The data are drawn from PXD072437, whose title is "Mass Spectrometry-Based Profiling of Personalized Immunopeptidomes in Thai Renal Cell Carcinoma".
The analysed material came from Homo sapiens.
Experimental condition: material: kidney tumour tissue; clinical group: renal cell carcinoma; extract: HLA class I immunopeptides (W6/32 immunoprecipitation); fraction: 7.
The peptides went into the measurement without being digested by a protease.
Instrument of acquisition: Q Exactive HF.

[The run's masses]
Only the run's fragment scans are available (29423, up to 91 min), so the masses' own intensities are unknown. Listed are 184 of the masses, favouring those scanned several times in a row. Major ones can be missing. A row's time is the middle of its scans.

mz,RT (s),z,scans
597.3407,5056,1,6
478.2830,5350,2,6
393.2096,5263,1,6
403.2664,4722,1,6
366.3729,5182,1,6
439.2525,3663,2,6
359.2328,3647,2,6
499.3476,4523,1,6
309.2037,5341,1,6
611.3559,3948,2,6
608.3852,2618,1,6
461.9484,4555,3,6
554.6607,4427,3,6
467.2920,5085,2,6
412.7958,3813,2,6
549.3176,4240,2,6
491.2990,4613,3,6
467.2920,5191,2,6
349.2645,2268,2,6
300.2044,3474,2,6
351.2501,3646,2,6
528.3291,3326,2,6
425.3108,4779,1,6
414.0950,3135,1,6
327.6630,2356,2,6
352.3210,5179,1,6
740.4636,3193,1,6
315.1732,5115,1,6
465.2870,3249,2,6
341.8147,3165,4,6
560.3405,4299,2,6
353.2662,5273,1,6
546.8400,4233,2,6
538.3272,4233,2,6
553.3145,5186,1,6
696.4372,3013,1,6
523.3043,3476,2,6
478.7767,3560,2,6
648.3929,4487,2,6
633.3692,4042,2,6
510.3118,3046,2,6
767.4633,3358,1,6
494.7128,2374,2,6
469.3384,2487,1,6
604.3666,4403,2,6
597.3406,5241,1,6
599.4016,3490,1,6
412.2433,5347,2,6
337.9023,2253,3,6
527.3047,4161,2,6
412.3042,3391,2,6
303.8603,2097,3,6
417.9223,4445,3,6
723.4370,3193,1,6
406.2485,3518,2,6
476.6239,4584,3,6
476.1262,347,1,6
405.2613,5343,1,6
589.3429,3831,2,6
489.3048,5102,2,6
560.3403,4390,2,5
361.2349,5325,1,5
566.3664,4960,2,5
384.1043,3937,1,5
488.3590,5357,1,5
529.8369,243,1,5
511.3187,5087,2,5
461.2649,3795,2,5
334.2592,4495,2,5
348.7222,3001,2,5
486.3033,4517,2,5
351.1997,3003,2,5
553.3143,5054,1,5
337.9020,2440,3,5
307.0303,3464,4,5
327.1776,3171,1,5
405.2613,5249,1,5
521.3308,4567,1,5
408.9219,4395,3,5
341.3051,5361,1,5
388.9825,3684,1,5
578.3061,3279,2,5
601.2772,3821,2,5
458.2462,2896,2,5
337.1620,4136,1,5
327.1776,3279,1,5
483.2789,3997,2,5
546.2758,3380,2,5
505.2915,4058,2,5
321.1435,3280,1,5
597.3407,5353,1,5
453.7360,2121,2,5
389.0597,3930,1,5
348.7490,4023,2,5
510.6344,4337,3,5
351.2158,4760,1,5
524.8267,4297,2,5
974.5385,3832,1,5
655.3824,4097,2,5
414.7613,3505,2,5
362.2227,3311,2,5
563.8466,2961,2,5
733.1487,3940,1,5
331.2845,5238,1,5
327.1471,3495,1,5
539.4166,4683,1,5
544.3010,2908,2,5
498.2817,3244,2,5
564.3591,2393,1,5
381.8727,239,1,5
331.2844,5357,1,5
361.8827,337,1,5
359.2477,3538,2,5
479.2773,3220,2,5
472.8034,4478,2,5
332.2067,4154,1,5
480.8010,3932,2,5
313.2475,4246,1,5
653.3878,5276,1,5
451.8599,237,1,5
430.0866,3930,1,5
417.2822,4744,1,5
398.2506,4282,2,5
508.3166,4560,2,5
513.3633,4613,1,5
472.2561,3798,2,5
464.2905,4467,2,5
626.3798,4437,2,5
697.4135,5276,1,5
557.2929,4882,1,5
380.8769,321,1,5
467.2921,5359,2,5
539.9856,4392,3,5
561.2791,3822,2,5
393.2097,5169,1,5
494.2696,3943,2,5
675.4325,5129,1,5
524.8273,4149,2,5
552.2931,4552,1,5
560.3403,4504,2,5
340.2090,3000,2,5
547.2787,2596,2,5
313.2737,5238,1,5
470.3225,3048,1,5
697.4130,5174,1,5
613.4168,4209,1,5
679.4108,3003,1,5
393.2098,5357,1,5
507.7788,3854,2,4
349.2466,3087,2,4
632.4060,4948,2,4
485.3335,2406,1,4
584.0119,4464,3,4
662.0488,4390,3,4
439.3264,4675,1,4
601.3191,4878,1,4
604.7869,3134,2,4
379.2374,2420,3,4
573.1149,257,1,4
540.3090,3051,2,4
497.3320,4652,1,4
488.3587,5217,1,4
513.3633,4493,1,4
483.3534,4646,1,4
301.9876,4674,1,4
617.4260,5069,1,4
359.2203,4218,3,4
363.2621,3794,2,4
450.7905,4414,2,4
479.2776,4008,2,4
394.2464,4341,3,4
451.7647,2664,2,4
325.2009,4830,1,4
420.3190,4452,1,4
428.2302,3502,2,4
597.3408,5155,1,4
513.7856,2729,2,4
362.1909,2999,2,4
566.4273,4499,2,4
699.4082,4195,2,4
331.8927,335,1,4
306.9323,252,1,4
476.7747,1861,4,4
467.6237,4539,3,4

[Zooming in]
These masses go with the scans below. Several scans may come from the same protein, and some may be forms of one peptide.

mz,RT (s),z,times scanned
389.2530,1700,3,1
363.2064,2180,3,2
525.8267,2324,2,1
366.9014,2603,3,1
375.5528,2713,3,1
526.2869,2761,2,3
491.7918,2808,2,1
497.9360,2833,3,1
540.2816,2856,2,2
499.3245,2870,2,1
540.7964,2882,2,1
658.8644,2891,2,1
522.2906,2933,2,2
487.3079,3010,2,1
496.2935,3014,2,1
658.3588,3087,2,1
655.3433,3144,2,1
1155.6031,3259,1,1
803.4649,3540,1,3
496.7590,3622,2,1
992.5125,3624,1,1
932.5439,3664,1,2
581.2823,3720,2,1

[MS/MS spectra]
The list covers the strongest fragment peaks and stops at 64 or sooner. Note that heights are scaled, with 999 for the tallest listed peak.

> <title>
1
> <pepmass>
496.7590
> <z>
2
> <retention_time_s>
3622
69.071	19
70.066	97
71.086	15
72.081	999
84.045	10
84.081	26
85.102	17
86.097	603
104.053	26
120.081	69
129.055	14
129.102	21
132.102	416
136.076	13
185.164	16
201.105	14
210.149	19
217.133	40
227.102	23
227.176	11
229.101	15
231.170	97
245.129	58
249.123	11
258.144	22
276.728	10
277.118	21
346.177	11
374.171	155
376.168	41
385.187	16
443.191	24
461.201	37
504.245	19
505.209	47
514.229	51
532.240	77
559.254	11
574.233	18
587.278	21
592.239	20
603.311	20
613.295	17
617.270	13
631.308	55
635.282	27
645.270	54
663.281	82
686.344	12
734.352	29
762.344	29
Peak identities: y1 132.102, y2 231.170, b2 229.101, b3 376.168, b4 505.209, b5 592.239, b6 663.281, b7 762.344, b5-H2O 574.233, b6-H2O 645.270, a2 201.105, a6 635.282, a7 734.352, internal PF-CO 217.133, internal PF 245.129, internal FE-CO 249.123, internal SAV 258.144, internal FE 277.118, internal PFE 374.171, internal PFES 461.201, internal PFESA 532.240, internal PFESAV 631.308, immonium P 70.066, immonium V 72.081, immonium E-H2O 84.045, immonium L/I 86.097, immonium M 104.053, immonium F 120.081
Plausible peptides:
1. MPFESAVVI: firm, 99%
Source protein: TBC1 domain family member 9B (TBC1D9B, Q66K14)

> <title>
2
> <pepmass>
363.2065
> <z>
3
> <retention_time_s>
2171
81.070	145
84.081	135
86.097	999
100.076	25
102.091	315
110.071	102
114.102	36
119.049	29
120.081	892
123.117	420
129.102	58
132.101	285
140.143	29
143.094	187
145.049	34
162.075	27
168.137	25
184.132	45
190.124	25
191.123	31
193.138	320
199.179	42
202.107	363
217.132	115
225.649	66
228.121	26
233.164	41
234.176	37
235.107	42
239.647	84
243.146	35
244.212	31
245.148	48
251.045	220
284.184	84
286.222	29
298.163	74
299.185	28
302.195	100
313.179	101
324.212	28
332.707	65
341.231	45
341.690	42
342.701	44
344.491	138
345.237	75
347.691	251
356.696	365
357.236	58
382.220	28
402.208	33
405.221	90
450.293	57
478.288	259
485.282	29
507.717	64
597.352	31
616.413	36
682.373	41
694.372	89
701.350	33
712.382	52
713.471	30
Peak identities: y1 132.101, b3 341.231, b4 478.288, b4++ 239.647, b5++ 313.179, b6 712.382, b6++ 356.696, b7++ 405.221, b6-H2O 694.372, b6-H2O++ 347.691, a4 450.293, internal FS 235.107, immonium L/I 86.097, immonium H 110.071, immonium F 120.081
Plausible peptides:
1. RLAHFSPFL: firm, 98%
Source protein: Na(+)/H(+) exchange regulatory cofactor NHE-RF3 (PDZK1, Q5T2W1) (or a close relative)

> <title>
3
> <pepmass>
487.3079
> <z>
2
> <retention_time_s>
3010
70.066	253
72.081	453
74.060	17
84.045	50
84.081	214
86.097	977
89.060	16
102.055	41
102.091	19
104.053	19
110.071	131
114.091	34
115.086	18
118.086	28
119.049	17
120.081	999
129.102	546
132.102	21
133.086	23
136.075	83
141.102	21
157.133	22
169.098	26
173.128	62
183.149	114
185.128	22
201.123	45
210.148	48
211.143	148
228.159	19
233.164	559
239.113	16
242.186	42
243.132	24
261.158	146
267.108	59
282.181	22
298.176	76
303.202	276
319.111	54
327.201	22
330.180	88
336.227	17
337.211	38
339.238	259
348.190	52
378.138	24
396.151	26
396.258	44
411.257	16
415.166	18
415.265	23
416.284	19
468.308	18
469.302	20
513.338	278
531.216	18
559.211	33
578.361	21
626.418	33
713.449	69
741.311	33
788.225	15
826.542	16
Peak identities: y1 118.086, y3 303.202, y4 416.284, y5 513.338, y6 626.418, y7 713.449, y8 826.542, b2 261.158, b3 348.190, b3-H2O 330.180, a2 233.164, internal LS-CO 173.128, internal LP-CO 183.149, internal LS 201.123, internal LP 211.143, internal LK 242.186, internal SLP 298.176, internal PLK 339.238, internal PLKG 396.258, internal LSLP 411.257, immonium P 70.066, immonium V 72.081, immonium K-NH3 84.081, immonium L/I 86.097, immonium F 120.081
Plausible peptides:
1. FLSLPLKGV: firm, 99%
Source protein: Dynein axonemal assembly factor 4 (DNAAF4, Q8WXU2)

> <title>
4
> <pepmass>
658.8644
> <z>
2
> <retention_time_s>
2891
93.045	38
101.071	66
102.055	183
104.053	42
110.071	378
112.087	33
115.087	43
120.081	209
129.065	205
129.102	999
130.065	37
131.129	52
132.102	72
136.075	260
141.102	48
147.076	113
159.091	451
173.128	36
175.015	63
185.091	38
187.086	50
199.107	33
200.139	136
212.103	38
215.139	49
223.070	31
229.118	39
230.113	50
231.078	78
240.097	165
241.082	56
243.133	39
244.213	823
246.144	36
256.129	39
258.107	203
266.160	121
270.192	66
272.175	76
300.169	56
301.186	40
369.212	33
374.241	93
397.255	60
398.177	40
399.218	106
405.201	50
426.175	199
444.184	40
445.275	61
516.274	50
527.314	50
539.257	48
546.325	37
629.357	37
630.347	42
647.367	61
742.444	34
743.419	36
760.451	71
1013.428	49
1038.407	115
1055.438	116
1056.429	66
Peak identities: y1 132.102, y2 246.144, y3 374.241, y4 445.275, y5 546.325, y6 647.367, y7 760.451, b2 258.107, b3 444.184, y2-NH3 229.118, y6-H2O 629.357, y6-NH3 630.347, y7-H2O 742.444, y7-NH3 743.419, b2-H2O 240.097, b2-NH3 241.082, b3-H2O 426.175, b4-H2O 539.257, a1 102.055, a2 230.113, internal TAK 301.186, immonium Q 101.071, immonium W 159.091
Plausible peptides:
1. EQWLLTTAKNL: firm, 99%
Source protein: Haptoglobin (HP, P00738) (or a close relative)

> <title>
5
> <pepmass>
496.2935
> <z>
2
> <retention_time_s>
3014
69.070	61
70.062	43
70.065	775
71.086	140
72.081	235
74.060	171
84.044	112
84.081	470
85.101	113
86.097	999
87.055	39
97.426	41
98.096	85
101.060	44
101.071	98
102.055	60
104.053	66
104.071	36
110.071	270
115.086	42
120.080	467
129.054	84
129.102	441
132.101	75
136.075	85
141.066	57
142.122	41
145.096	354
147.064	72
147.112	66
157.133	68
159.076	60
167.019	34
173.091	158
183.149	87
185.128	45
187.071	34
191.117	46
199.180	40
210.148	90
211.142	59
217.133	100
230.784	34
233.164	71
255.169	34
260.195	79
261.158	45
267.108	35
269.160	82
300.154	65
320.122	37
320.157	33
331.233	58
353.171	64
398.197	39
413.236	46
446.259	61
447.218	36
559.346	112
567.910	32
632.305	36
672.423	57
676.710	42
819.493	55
Peak identities: y1 147.112, y2 260.195, y3 331.233, y4 446.259, y5 559.346, y6 672.423, y7 819.493, b2 173.091, b3 320.157, y1-H2O 129.102, a1 74.060, a2 145.096, internal LDA 300.154, internal LLDA 413.236, immonium K-NH3 84.081, immonium L/I 86.097, immonium F 120.080
Plausible peptides:
1. TAFLLDALK: firm, 99%
Source protein: Clathrin heavy chain 1 (CLTC, Q00610)

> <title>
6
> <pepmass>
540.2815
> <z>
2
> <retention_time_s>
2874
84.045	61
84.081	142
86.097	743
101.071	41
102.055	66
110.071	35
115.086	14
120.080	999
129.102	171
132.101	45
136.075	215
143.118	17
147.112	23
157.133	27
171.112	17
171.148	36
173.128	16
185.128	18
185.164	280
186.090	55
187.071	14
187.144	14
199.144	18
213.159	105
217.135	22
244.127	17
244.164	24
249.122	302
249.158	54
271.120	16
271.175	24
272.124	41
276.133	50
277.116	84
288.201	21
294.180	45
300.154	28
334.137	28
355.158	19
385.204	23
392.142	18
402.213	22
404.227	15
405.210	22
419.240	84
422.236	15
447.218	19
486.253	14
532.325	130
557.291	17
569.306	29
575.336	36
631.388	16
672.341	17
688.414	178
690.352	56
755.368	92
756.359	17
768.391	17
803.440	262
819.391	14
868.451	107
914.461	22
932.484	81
Peak identities: y1 132.101, y2 288.201, y3 419.240, y4 532.325, y5 631.388, y6 688.414, y7 803.440, y8 932.484, b2 277.116, b3 392.142, y2-NH3 271.175, y3-NH3 402.213, a2 249.122, internal VL-CO 185.164, internal VL 213.159, internal DGV 272.124, internal DGVL 385.204, immonium E-H2O 84.045, immonium L/I 86.097, immonium E 102.055, immonium F 120.080
Plausible peptides:
1. FEDGVLMRL: firm, 99%
Source protein: Serine/threonine-protein kinase ATR (ATR, Q13535)

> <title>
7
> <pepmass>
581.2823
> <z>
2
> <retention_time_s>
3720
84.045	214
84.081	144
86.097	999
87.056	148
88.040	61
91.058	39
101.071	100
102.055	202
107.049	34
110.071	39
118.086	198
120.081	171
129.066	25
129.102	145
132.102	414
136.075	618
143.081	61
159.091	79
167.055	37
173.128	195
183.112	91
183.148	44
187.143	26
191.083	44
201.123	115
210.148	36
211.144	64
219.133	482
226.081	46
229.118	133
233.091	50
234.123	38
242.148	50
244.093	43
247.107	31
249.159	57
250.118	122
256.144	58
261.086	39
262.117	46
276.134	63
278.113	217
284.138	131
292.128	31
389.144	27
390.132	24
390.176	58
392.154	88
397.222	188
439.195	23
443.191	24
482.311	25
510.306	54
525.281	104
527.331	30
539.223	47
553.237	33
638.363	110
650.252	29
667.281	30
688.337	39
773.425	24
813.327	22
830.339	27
Peak identities: y1 132.102, y2 219.133, b2 278.113, b3 392.154, b4 539.223, b5 667.281, b6 830.339, y2-H2O 201.123, b2-NH3 261.086, b5-NH3 650.252, a1 87.056, a2 250.118, internal NF-CO 234.123, internal NF 262.117, internal FQ 276.134, internal QY 292.128, internal NFQ 390.176, internal FQY 439.195, internal YNFQ 553.237, immonium Q-NH3 84.045, immonium L/I 86.097, immonium Q 101.071, immonium F 120.081, immonium Y 136.075
Plausible peptides:
1. NYNFQYISL: firm, 99%
Source protein: Glycerol-3-phosphate acyltransferase 4 (GPAT4, Q86UL3)

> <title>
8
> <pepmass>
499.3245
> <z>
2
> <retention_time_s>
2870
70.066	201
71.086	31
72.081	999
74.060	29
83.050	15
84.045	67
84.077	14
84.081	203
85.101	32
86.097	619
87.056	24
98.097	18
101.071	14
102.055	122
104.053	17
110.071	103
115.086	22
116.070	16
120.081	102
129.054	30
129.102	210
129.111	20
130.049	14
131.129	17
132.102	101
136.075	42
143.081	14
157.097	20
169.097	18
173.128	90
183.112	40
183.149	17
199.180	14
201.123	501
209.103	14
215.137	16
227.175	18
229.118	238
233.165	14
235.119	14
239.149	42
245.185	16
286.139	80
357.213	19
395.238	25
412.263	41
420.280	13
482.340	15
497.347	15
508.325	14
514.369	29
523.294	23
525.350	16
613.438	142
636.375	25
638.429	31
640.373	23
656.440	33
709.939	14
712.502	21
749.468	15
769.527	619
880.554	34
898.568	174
Peak identities: y1 132.102, y2 245.185, y4 514.369, y5 613.438, y6 712.502, y7 769.527, y8 898.568, b2 229.118, b3 286.139, b6 640.373, y2-H2O 227.175, y4-NH3 497.347, y8-H2O 880.554, a2 201.123, internal GV-CO 129.102, internal GV 157.097, internal GVVR 412.263, internal VRIL 482.340, immonium V 72.081, immonium E-H2O 84.045, immonium L/I 86.097, immonium E 102.055
Plausible peptides:
1. VEGVVRILL: firm, 99%
Source protein: Integrator complex subunit 4 (INTS4, Q96HW7)

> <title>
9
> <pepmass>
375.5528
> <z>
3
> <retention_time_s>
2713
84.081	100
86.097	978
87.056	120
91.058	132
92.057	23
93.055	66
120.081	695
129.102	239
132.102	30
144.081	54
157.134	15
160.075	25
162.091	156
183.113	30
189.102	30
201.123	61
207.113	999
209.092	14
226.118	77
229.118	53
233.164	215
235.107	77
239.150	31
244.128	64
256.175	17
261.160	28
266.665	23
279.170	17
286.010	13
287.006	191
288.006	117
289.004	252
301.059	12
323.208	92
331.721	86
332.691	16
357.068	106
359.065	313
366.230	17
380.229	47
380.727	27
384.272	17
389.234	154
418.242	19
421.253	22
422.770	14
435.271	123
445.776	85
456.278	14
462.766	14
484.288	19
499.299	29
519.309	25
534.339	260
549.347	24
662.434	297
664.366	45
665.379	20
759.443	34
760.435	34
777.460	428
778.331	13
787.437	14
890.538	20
Peak identities: y1 132.102, y2 279.170, y3 435.271, y4 534.339, y5 662.434, y5++ 331.721, y6 777.460, y6++ 389.234, y7 890.538, y7++ 445.776, y8++ 519.309, b2 235.107, y2-H2O 261.160, y3-NH3 418.242, y5-NH3++ 323.208, y6-H2O 759.443, y6-NH3 760.435, y6-H2O++ 380.229, a2 207.113, internal ID-CO 201.123, internal ID 229.118, internal DK 244.128, internal VR 256.175, internal KVR 384.272, internal IDKV 456.278, internal DKVR 499.299, immonium K-NH3 84.081, immonium L/I 86.097, immonium F 120.081
Plausible peptides:
1. SFIDKVRFL: firm, 99%
Source protein: Keratin, type II cytoskeletal 8 (KRT8, P05787) (or a close relative)

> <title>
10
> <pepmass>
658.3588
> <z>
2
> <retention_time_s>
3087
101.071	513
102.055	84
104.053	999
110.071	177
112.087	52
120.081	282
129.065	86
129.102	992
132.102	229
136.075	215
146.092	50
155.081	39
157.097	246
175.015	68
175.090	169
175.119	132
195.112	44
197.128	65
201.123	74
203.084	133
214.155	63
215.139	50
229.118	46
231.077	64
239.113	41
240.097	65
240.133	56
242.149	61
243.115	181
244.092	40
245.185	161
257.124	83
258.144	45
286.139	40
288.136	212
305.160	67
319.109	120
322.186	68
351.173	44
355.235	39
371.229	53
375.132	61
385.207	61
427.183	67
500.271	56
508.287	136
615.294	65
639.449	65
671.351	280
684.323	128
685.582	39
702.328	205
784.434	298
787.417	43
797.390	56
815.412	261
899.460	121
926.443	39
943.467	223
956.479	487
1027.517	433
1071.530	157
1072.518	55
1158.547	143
Peak identities: y1 132.102, y2 245.185, b2 258.144, b3 371.229, b4 500.271, b5 615.294, b6 702.328, b7 815.412, b8 943.467, b9 1071.530, y3-H2O 355.235, b2-H2O 240.133, b6-H2O 684.323, b8-NH3 926.443, a7 787.417, immonium Q 101.071, immonium E 102.055
Plausible peptides:
1. KELEDSLQQLL: firm, 99%
Source protein: Nesprin-2 (SYNE2, Q8WXH0)

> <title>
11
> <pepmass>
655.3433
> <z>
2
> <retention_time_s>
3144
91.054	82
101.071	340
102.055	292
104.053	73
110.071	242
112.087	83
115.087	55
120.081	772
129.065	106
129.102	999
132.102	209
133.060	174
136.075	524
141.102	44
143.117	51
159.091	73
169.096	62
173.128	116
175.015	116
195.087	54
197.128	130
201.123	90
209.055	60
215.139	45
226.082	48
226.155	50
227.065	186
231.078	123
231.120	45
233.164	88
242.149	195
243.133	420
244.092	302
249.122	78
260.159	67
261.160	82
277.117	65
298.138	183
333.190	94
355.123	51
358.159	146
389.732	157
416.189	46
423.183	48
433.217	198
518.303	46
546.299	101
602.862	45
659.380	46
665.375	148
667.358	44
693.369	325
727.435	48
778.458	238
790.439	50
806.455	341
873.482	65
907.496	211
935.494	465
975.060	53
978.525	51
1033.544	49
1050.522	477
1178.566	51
Peak identities: y1 132.102, y2 260.159, b2 277.117, b3 433.217, b4 546.299, b5 693.369, b6 806.455, b7 935.494, b8 1050.522, y2-H2O 242.149, y2-NH3 243.133, y3-NH3 358.159, b3-NH3 416.189, a2 249.122, a4 518.303, a5 665.375, a6 778.458, a7 907.496, immonium Q 101.071, immonium E 102.055, immonium R-NH3 112.087, immonium F 120.081
Plausible peptides:
1. FERLFLEDQL: firm, 99%
Source protein: Nesprin-2 (SYNE2, Q8WXH0)

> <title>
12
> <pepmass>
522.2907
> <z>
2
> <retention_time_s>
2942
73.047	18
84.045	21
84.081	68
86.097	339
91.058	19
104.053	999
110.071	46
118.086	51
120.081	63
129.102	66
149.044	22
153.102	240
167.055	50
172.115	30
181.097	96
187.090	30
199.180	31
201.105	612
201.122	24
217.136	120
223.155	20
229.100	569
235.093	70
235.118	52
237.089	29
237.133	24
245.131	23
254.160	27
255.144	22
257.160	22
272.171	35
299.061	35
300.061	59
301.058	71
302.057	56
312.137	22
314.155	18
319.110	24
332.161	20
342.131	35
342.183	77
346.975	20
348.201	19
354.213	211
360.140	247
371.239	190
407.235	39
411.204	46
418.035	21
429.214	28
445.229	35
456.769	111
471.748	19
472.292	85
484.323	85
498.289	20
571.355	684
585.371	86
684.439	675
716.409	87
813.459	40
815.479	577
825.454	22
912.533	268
Peak identities: y1 118.086, y3 371.239, y4 484.323, y5 571.355, y6 684.439, y7 815.479, y8 912.533, y8++ 456.769, b2 229.100, b3 360.140, y2-NH3 257.160, y3-NH3 354.213, b3-H2O 342.131, a2 201.105, internal IS 201.122, internal MI-CO 217.136, internal MI 245.131, internal PR 254.160, internal MIS-H2O 314.155, internal MIS 332.161, internal PMI 342.183, internal PMIS 429.214, immonium L/I 86.097, immonium M 104.053
Plausible peptides:
1. MPMISIPRV: firm, 99%
Source protein: Phospholipid phosphatase-related protein type 5 (PLPPR5, Q32ZL2)

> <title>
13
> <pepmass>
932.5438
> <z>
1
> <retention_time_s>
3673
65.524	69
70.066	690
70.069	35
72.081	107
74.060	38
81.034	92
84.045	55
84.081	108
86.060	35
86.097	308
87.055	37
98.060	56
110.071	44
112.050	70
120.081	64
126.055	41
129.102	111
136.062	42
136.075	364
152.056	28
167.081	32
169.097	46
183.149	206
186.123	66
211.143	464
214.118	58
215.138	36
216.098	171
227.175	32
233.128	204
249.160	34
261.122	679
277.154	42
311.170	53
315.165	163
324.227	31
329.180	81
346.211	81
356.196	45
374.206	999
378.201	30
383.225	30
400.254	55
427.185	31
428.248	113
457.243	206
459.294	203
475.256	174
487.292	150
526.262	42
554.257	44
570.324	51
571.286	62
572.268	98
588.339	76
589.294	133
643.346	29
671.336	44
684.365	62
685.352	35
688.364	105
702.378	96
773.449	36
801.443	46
Peak identities: b2 211.143, b3 374.206, b4 487.292, b5 588.339, b6 702.378, b7 801.443, y4-H2O 428.248, b5-H2O 570.324, b6-H2O 684.365, b6-NH3 685.352, a2 183.149, a3 346.211, a4 459.294, a7 773.449, internal NV-CO 186.123, internal NV 214.118, internal IT 215.138, internal TN 216.098, internal PY-CO 233.128, internal YI-CO 249.160, internal PY 261.122, internal YI 277.154, internal ITN-H2O 311.170, internal TNV 315.165, internal ITN 329.180, internal YIT 378.201, internal PYIT 475.256, internal PYITN 589.294, internal PYITNV 688.364, immonium P 70.066, immonium V 72.081, immonium T 74.060, immonium L/I 86.097, immonium N 87.055, immonium Y 136.075
Plausible peptides:
1. IPYITNVL: firm, 98%
Source protein: Clathrin heavy chain 1 (CLTC, Q00610)

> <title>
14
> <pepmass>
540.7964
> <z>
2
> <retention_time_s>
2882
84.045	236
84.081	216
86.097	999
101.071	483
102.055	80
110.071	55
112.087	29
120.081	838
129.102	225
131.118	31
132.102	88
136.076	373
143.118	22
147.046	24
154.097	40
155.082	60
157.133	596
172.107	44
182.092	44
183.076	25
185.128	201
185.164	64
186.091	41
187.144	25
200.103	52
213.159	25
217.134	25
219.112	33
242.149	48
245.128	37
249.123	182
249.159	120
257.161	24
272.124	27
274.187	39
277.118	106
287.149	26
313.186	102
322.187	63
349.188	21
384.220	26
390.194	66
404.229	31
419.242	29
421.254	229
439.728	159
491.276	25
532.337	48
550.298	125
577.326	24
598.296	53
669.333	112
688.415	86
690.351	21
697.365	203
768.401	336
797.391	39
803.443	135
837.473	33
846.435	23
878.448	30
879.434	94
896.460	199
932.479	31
Peak identities: y2 274.187, y3 421.254, y4 550.298, y5 697.365, y5++ 349.188, y6 768.401, y7 896.460, b2 185.128, b3 313.186, b4 384.220, y2-NH3 257.161, y3-NH3 404.229, y7-H2O 878.448, y7-NH3 879.434, y7-H2O++ 439.728, a2 157.133, internal QA-CO 172.107, internal QA 200.103, internal AF 219.112, internal LQ 242.149, internal FE-CO 249.123, internal FE 277.118, immonium E-H2O 84.045, immonium L/I 86.097, immonium Q 101.071, immonium E 102.055, immonium R-NH3 112.087, immonium F 120.081
Plausible peptides:
1. ALQAFEFRV: firm, 99%
Source protein: Protocadherin beta-15 (PCDHB15, Q9Y5E8) (or a close relative)

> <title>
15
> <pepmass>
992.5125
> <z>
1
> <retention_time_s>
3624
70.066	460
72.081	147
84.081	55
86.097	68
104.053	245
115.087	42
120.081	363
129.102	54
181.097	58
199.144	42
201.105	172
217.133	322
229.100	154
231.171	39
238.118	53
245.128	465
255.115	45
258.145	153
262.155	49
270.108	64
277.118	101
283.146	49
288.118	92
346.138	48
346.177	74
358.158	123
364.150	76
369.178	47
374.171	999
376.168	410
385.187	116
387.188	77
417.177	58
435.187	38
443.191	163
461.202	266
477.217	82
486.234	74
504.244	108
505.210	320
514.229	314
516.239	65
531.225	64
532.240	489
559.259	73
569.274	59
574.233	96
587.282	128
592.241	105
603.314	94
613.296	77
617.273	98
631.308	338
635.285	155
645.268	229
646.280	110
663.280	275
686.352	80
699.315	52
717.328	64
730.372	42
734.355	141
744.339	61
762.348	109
Same neutral mass as scan 1, at another charge and at about the same time. The peaks in common include that scan's b2, b3, b4, b5, b6, b7 and y2.
Peak identities: y2 231.171, b2 229.100, b3 376.168, b4 505.210, b5 592.241, b6 663.280, b7 762.348, b5-H2O 574.233, b6-H2O 645.268, b7-H2O 744.339, a2 201.105, a4 477.217, a6 635.285, a7 734.355, internal SAV 258.145, internal ESA-H2O 270.108, internal ESA 288.118, internal FES-H2O 346.138, internal FES 364.150, internal PFE 374.171, internal ESAV 387.188, internal FESA 435.187, internal PFES 461.202, internal PFESA 532.240, internal PFESAV 631.308, immonium P 70.066, immonium V 72.081, immonium L/I 86.097, immonium M 104.053, immonium F 120.081
Plausible peptides:
1. MPFESAVVI: firm, 98%
Source protein: TBC1 domain family member 9B (TBC1D9B, Q66K14)

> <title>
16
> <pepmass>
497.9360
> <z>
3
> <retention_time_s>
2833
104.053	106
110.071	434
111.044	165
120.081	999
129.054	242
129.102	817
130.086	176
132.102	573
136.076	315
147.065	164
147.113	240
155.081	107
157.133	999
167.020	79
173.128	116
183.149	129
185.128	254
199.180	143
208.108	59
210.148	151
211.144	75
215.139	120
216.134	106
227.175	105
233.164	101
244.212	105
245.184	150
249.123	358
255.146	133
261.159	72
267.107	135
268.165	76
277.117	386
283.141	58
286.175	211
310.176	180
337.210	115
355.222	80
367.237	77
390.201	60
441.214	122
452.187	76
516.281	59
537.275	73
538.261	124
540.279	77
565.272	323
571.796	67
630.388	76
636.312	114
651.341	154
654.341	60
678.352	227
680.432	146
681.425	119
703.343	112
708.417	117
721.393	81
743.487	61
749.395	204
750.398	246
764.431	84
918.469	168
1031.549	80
Peak identities: y1 147.113, y2 310.176, y3 441.214, y4 540.279, y5 703.343, y7 918.469, y8 1031.549, y8++ 516.281, y10++ 654.341, b2 185.128, y1-H2O 129.102, y1-NH3 130.086, y9-H2O++ 571.796, a2 157.133, internal LFE 390.201, immonium M 104.053, immonium F 120.081, immonium Y 136.076
Plausible peptides:
1. ALFEISKYVMYK: firm, 99%
Source protein: Caveolin-2 (CAV2, P51636)

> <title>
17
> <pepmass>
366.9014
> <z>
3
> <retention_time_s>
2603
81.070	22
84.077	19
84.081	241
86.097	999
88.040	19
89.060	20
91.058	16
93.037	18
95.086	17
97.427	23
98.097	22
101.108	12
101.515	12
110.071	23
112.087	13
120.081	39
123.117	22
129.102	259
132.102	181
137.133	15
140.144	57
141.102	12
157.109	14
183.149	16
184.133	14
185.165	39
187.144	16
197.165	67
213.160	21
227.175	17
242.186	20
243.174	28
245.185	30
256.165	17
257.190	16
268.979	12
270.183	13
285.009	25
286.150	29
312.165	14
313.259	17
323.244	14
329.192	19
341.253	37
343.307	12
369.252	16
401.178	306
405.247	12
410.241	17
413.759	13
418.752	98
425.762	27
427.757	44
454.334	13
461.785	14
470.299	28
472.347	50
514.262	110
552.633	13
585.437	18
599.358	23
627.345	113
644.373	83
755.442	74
Peak identities: y1 132.102, y2 245.185, y4 472.347, y5 585.437, b2 286.150, b3 401.178, b4 514.262, b5 627.345, b6 755.442, b7++ 427.757, y2-H2O 227.175, y6-NH3++ 341.253, b7-H2O++ 418.752, internal VL-CO 185.165, internal VL 213.160, internal IK 242.186, internal DLIK 470.299, immonium K-NH3 84.081, immonium L/I 86.097, immonium D 88.040, immonium K 101.108, immonium R-NH3 112.087
Plausible peptides:
1. REDLIKVLL: firm, 99%
Source protein: Patatin-like phospholipase domain-containing protein 4 (PNPLA4, P41247)

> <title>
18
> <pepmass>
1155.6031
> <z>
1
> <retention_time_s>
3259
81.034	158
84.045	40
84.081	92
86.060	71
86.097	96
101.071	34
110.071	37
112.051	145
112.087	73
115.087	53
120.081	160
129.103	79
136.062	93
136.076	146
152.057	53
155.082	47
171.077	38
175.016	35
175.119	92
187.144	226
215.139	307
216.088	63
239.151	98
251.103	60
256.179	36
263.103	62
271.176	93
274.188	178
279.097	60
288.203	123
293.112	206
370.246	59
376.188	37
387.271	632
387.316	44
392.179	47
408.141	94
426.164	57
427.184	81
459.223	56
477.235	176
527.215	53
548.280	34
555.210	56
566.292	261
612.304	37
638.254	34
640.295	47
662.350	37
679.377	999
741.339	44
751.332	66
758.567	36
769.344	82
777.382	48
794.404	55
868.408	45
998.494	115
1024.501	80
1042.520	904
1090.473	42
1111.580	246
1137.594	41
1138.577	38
Peak identities: y2 288.203, y3 387.271, y5 679.377, y6 794.404, b2 215.139, b4 477.235, b5 640.295, b6 769.344, b7 868.408, b8 1024.501, y5-NH3 662.350, y6-NH3 777.382, b4-H2O 459.223, b6-H2O 751.332, a2 187.144, a5 612.304, prec-H2O 1137.594, prec-NH3 1138.577, internal DY-CO 251.103, internal VR 256.179, internal FD 263.103, internal DY 279.097, internal YE 293.112, internal LFD 376.188, internal YEV 392.179, internal DYE 408.141, internal FDY 426.164, internal YEVR 548.280, internal FDYE 555.210, immonium E-H2O 84.045, immonium L/I 86.097, immonium R-NH3 112.087, immonium F 120.081, immonium Y 136.076
Plausible peptides:
1. TLFDYEVRL: firm, 99%
Source protein: E3 ubiquitin-protein ligase UHRF1 (UHRF1, Q96T88)

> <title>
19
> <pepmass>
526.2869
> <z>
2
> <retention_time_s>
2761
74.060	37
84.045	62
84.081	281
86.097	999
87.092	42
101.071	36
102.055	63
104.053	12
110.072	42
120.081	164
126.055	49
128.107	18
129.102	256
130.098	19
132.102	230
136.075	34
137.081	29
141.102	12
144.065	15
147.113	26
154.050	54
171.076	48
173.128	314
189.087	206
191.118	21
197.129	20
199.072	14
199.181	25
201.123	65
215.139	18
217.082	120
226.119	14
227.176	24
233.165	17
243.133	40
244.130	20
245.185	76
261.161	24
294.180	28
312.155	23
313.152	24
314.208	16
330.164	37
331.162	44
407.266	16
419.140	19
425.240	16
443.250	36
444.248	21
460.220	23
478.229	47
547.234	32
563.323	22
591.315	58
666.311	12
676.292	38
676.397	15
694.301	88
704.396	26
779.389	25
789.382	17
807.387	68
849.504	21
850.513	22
Peak identities: y1 132.102, y2 245.185, b2 217.082, b4 419.140, b5 547.234, b6 694.301, b7 807.387, y2-H2O 227.176, b2-H2O 199.072, b6-H2O 676.292, b7-H2O 789.382, a2 189.087, a6 666.311, a7 779.389, internal FI-CO 233.165, internal DK 244.130, internal FI 261.161, internal SDK-H2O 313.152, internal SDK 331.162, internal SDKF 478.229, immonium E-H2O 84.045, immonium K-NH3 84.081, immonium L/I 86.097, immonium E 102.055, immonium F 120.081
Plausible peptides:
1. SESDKFILL: firm, 98%
Source protein: DnaJ homolog subfamily C member 16 (DNAJC16, Q9Y2G8)

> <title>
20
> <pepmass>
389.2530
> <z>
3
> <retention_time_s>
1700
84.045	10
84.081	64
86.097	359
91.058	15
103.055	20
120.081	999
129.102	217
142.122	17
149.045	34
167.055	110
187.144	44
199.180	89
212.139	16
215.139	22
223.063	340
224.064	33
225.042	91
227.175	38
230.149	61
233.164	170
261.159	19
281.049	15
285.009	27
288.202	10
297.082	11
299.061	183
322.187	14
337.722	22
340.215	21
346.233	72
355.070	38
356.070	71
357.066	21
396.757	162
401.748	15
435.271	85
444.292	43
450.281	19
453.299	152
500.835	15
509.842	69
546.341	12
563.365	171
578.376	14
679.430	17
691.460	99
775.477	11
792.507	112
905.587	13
Peak identities: y2 288.202, y3 435.271, y4 563.365, y5 691.460, y5++ 346.233, y6 792.507, y6++ 396.757, y7 905.587, y7++ 453.299, y8++ 509.842, b2 261.159, y4-NH3 546.341, y5-NH3++ 337.722, y6-NH3 775.477, y7-H2O++ 444.292, y8-H2O++ 500.835, a2 233.164, internal LT-CO 187.144, internal LL-CO 199.180, internal TK-H2O 212.139, internal LT 215.139, internal LL 227.175, internal TK 230.149, immonium K-NH3 84.081, immonium L/I 86.097, immonium F 120.081
Plausible peptides:
1. FLLTKKFRL: firm, 99%
Source protein: Sodium-dependent phosphate transport protein 4 (SLC17A3, O00476)

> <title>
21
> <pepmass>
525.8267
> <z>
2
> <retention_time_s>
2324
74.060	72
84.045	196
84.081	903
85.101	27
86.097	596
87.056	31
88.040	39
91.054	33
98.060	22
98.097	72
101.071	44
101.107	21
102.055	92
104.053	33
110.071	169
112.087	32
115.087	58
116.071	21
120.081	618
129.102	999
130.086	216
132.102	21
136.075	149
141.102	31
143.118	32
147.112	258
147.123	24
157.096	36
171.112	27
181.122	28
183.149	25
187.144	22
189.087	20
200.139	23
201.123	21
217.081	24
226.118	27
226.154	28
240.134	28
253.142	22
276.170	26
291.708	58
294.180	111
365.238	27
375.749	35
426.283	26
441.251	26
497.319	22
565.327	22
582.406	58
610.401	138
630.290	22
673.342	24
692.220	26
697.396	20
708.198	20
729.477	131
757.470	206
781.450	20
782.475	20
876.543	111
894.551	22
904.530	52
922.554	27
Peak identities: y1 147.112, y2 294.180, y3 441.251, y7 894.551, b2 157.096, b4 426.283, b5 497.319, b6 610.401, b7 757.470, b8 904.530, y1-NH3 130.086, y2-H2O 276.170, a2 129.102, a6 582.406, a7 729.477, a8 876.543, immonium K-NH3 84.081, immonium L/I 86.097, immonium K 101.107, immonium R-NH3 112.087, immonium F 120.081
Plausible peptides:
1. GVLRALFFK: firm, 99%
Source protein: Tuberin (TSC2, P49815)

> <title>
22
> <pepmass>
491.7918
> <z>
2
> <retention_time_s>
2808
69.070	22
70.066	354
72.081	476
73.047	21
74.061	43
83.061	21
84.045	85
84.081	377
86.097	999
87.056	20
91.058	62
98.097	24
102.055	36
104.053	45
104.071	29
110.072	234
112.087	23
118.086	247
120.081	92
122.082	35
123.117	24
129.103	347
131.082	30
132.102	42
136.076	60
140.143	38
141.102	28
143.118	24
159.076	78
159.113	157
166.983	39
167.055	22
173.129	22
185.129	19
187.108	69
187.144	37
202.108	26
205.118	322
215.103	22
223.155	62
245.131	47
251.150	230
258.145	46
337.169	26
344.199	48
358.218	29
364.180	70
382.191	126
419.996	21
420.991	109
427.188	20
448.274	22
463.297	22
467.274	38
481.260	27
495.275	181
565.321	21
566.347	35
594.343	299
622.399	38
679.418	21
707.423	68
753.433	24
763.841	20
Peak identities: y1 118.086, y2 205.118, b2 251.150, b3 382.191, b4 495.275, b5 594.343, b6 707.423, y2-H2O 187.108, y3-H2O 258.145, b3-H2O 364.180, a2 223.155, a5 566.347, internal AS-CO 131.082, internal AS 159.076, internal IA 185.129, internal LM 245.131, internal MIV 344.199, internal LMI 358.218, immonium V 72.081, immonium L/I 86.097, immonium M 104.053, immonium H 110.072
Plausible peptides:
1. HLMIVIASV: firm, 99%
Source protein: Msx2-interacting protein (SPEN, Q96T58)

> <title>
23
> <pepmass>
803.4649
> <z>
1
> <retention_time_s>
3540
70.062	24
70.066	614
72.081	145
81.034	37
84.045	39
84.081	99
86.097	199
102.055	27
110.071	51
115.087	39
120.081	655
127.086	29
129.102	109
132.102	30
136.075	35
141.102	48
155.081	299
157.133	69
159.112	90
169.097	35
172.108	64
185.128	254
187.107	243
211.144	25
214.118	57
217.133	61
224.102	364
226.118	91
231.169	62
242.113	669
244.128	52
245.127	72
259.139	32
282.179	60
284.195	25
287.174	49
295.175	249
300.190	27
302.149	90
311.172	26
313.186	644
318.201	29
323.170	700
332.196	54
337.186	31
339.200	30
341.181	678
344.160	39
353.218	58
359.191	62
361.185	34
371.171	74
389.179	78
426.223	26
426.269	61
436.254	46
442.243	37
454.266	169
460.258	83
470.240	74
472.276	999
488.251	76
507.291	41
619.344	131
Peak identities: y1 132.102, y2 231.169, y3 318.201, y5 472.276, y6 619.344, b2 185.128, b3 332.196, y3-H2O 300.190, y5-H2O 454.266, a2 157.133, internal PGS-H2O 224.102, internal GSV-H2O 226.118, internal PGS 242.113, internal GSV 244.128, internal FPG 302.149, internal PGSV 341.181, internal FPGS 389.179, immonium P 70.066, immonium V 72.081, immonium L/I 86.097, immonium F 120.081
Plausible peptides:
1. LAFPGSVL: firm, 98%
Source protein: Phospholipid-transporting ATPase ABCA1 (ABCA1, O95477)

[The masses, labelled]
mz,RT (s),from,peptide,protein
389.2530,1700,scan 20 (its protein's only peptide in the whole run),FLLTKKFRL,SLC17A3 (rests on one peptide)
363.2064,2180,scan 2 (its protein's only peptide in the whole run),RLAHFSPFL,PDZK1 (or a close relative) (rests on one peptide)
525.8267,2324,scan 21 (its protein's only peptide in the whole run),GVLRALFFK,TSC2 (rests on one peptide)
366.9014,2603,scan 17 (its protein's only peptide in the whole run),REDLIKVLL,PNPLA4 (rests on one peptide)
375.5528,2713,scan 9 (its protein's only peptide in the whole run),SFIDKVRFL,KRT8 (or a close relative) (rests on one peptide)
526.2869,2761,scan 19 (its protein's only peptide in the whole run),SESDKFILL,DNAJC16 (rests on one peptide)
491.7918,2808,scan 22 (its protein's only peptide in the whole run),HLMIVIASV,SPEN (rests on one peptide)
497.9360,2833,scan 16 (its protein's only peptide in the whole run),ALFEISKYVMYK,CAV2 (rests on one peptide)
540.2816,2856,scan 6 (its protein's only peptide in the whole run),FEDGVLMRL,ATR (rests on one peptide)
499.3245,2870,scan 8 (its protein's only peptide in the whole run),VEGVVRILL,INTS4 (rests on one peptide)
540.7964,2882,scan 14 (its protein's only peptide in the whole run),ALQAFEFRV,PCDHB15 (or a close relative) (rests on one peptide)
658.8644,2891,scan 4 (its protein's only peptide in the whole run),EQWLLTTAKNL,HP (or a close relative) (rests on one peptide)
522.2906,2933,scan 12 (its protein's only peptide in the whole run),MPMISIPRV,PLPPR5 (rests on one peptide)
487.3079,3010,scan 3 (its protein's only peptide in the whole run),FLSLPLKGV,DNAAF4 (rests on one peptide)
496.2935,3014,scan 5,TAFLLDALK,CLTC
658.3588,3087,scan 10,KELEDSLQQLL,SYNE2
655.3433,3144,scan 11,FERLFLEDQL,SYNE2
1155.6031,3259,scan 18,TLFDYEVRL,UHRF1
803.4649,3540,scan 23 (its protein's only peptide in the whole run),LAFPGSVL,ABCA1 (rests on one peptide)
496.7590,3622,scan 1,MPFESAVVI,TBC1D9B
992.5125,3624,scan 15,MPFESAVVI,TBC1D9B
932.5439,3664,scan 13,IPYITNVL,CLTC
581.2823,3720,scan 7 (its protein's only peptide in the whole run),NYNFQYISL,GPAT4 (rests on one peptide)

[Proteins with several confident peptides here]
- Scans 5 and 13: 2 peptides of Clathrin heavy chain 1 (CLTC, Q00610). These scans cover residues 335-342 and 563-571 of its 1675 residues.
- Scans 10 and 11: 2 peptides of Nesprin-2 (SYNE2, Q8WXH0). These scans cover residues 1936-1946 and 2908-2917 of its 6885 residues.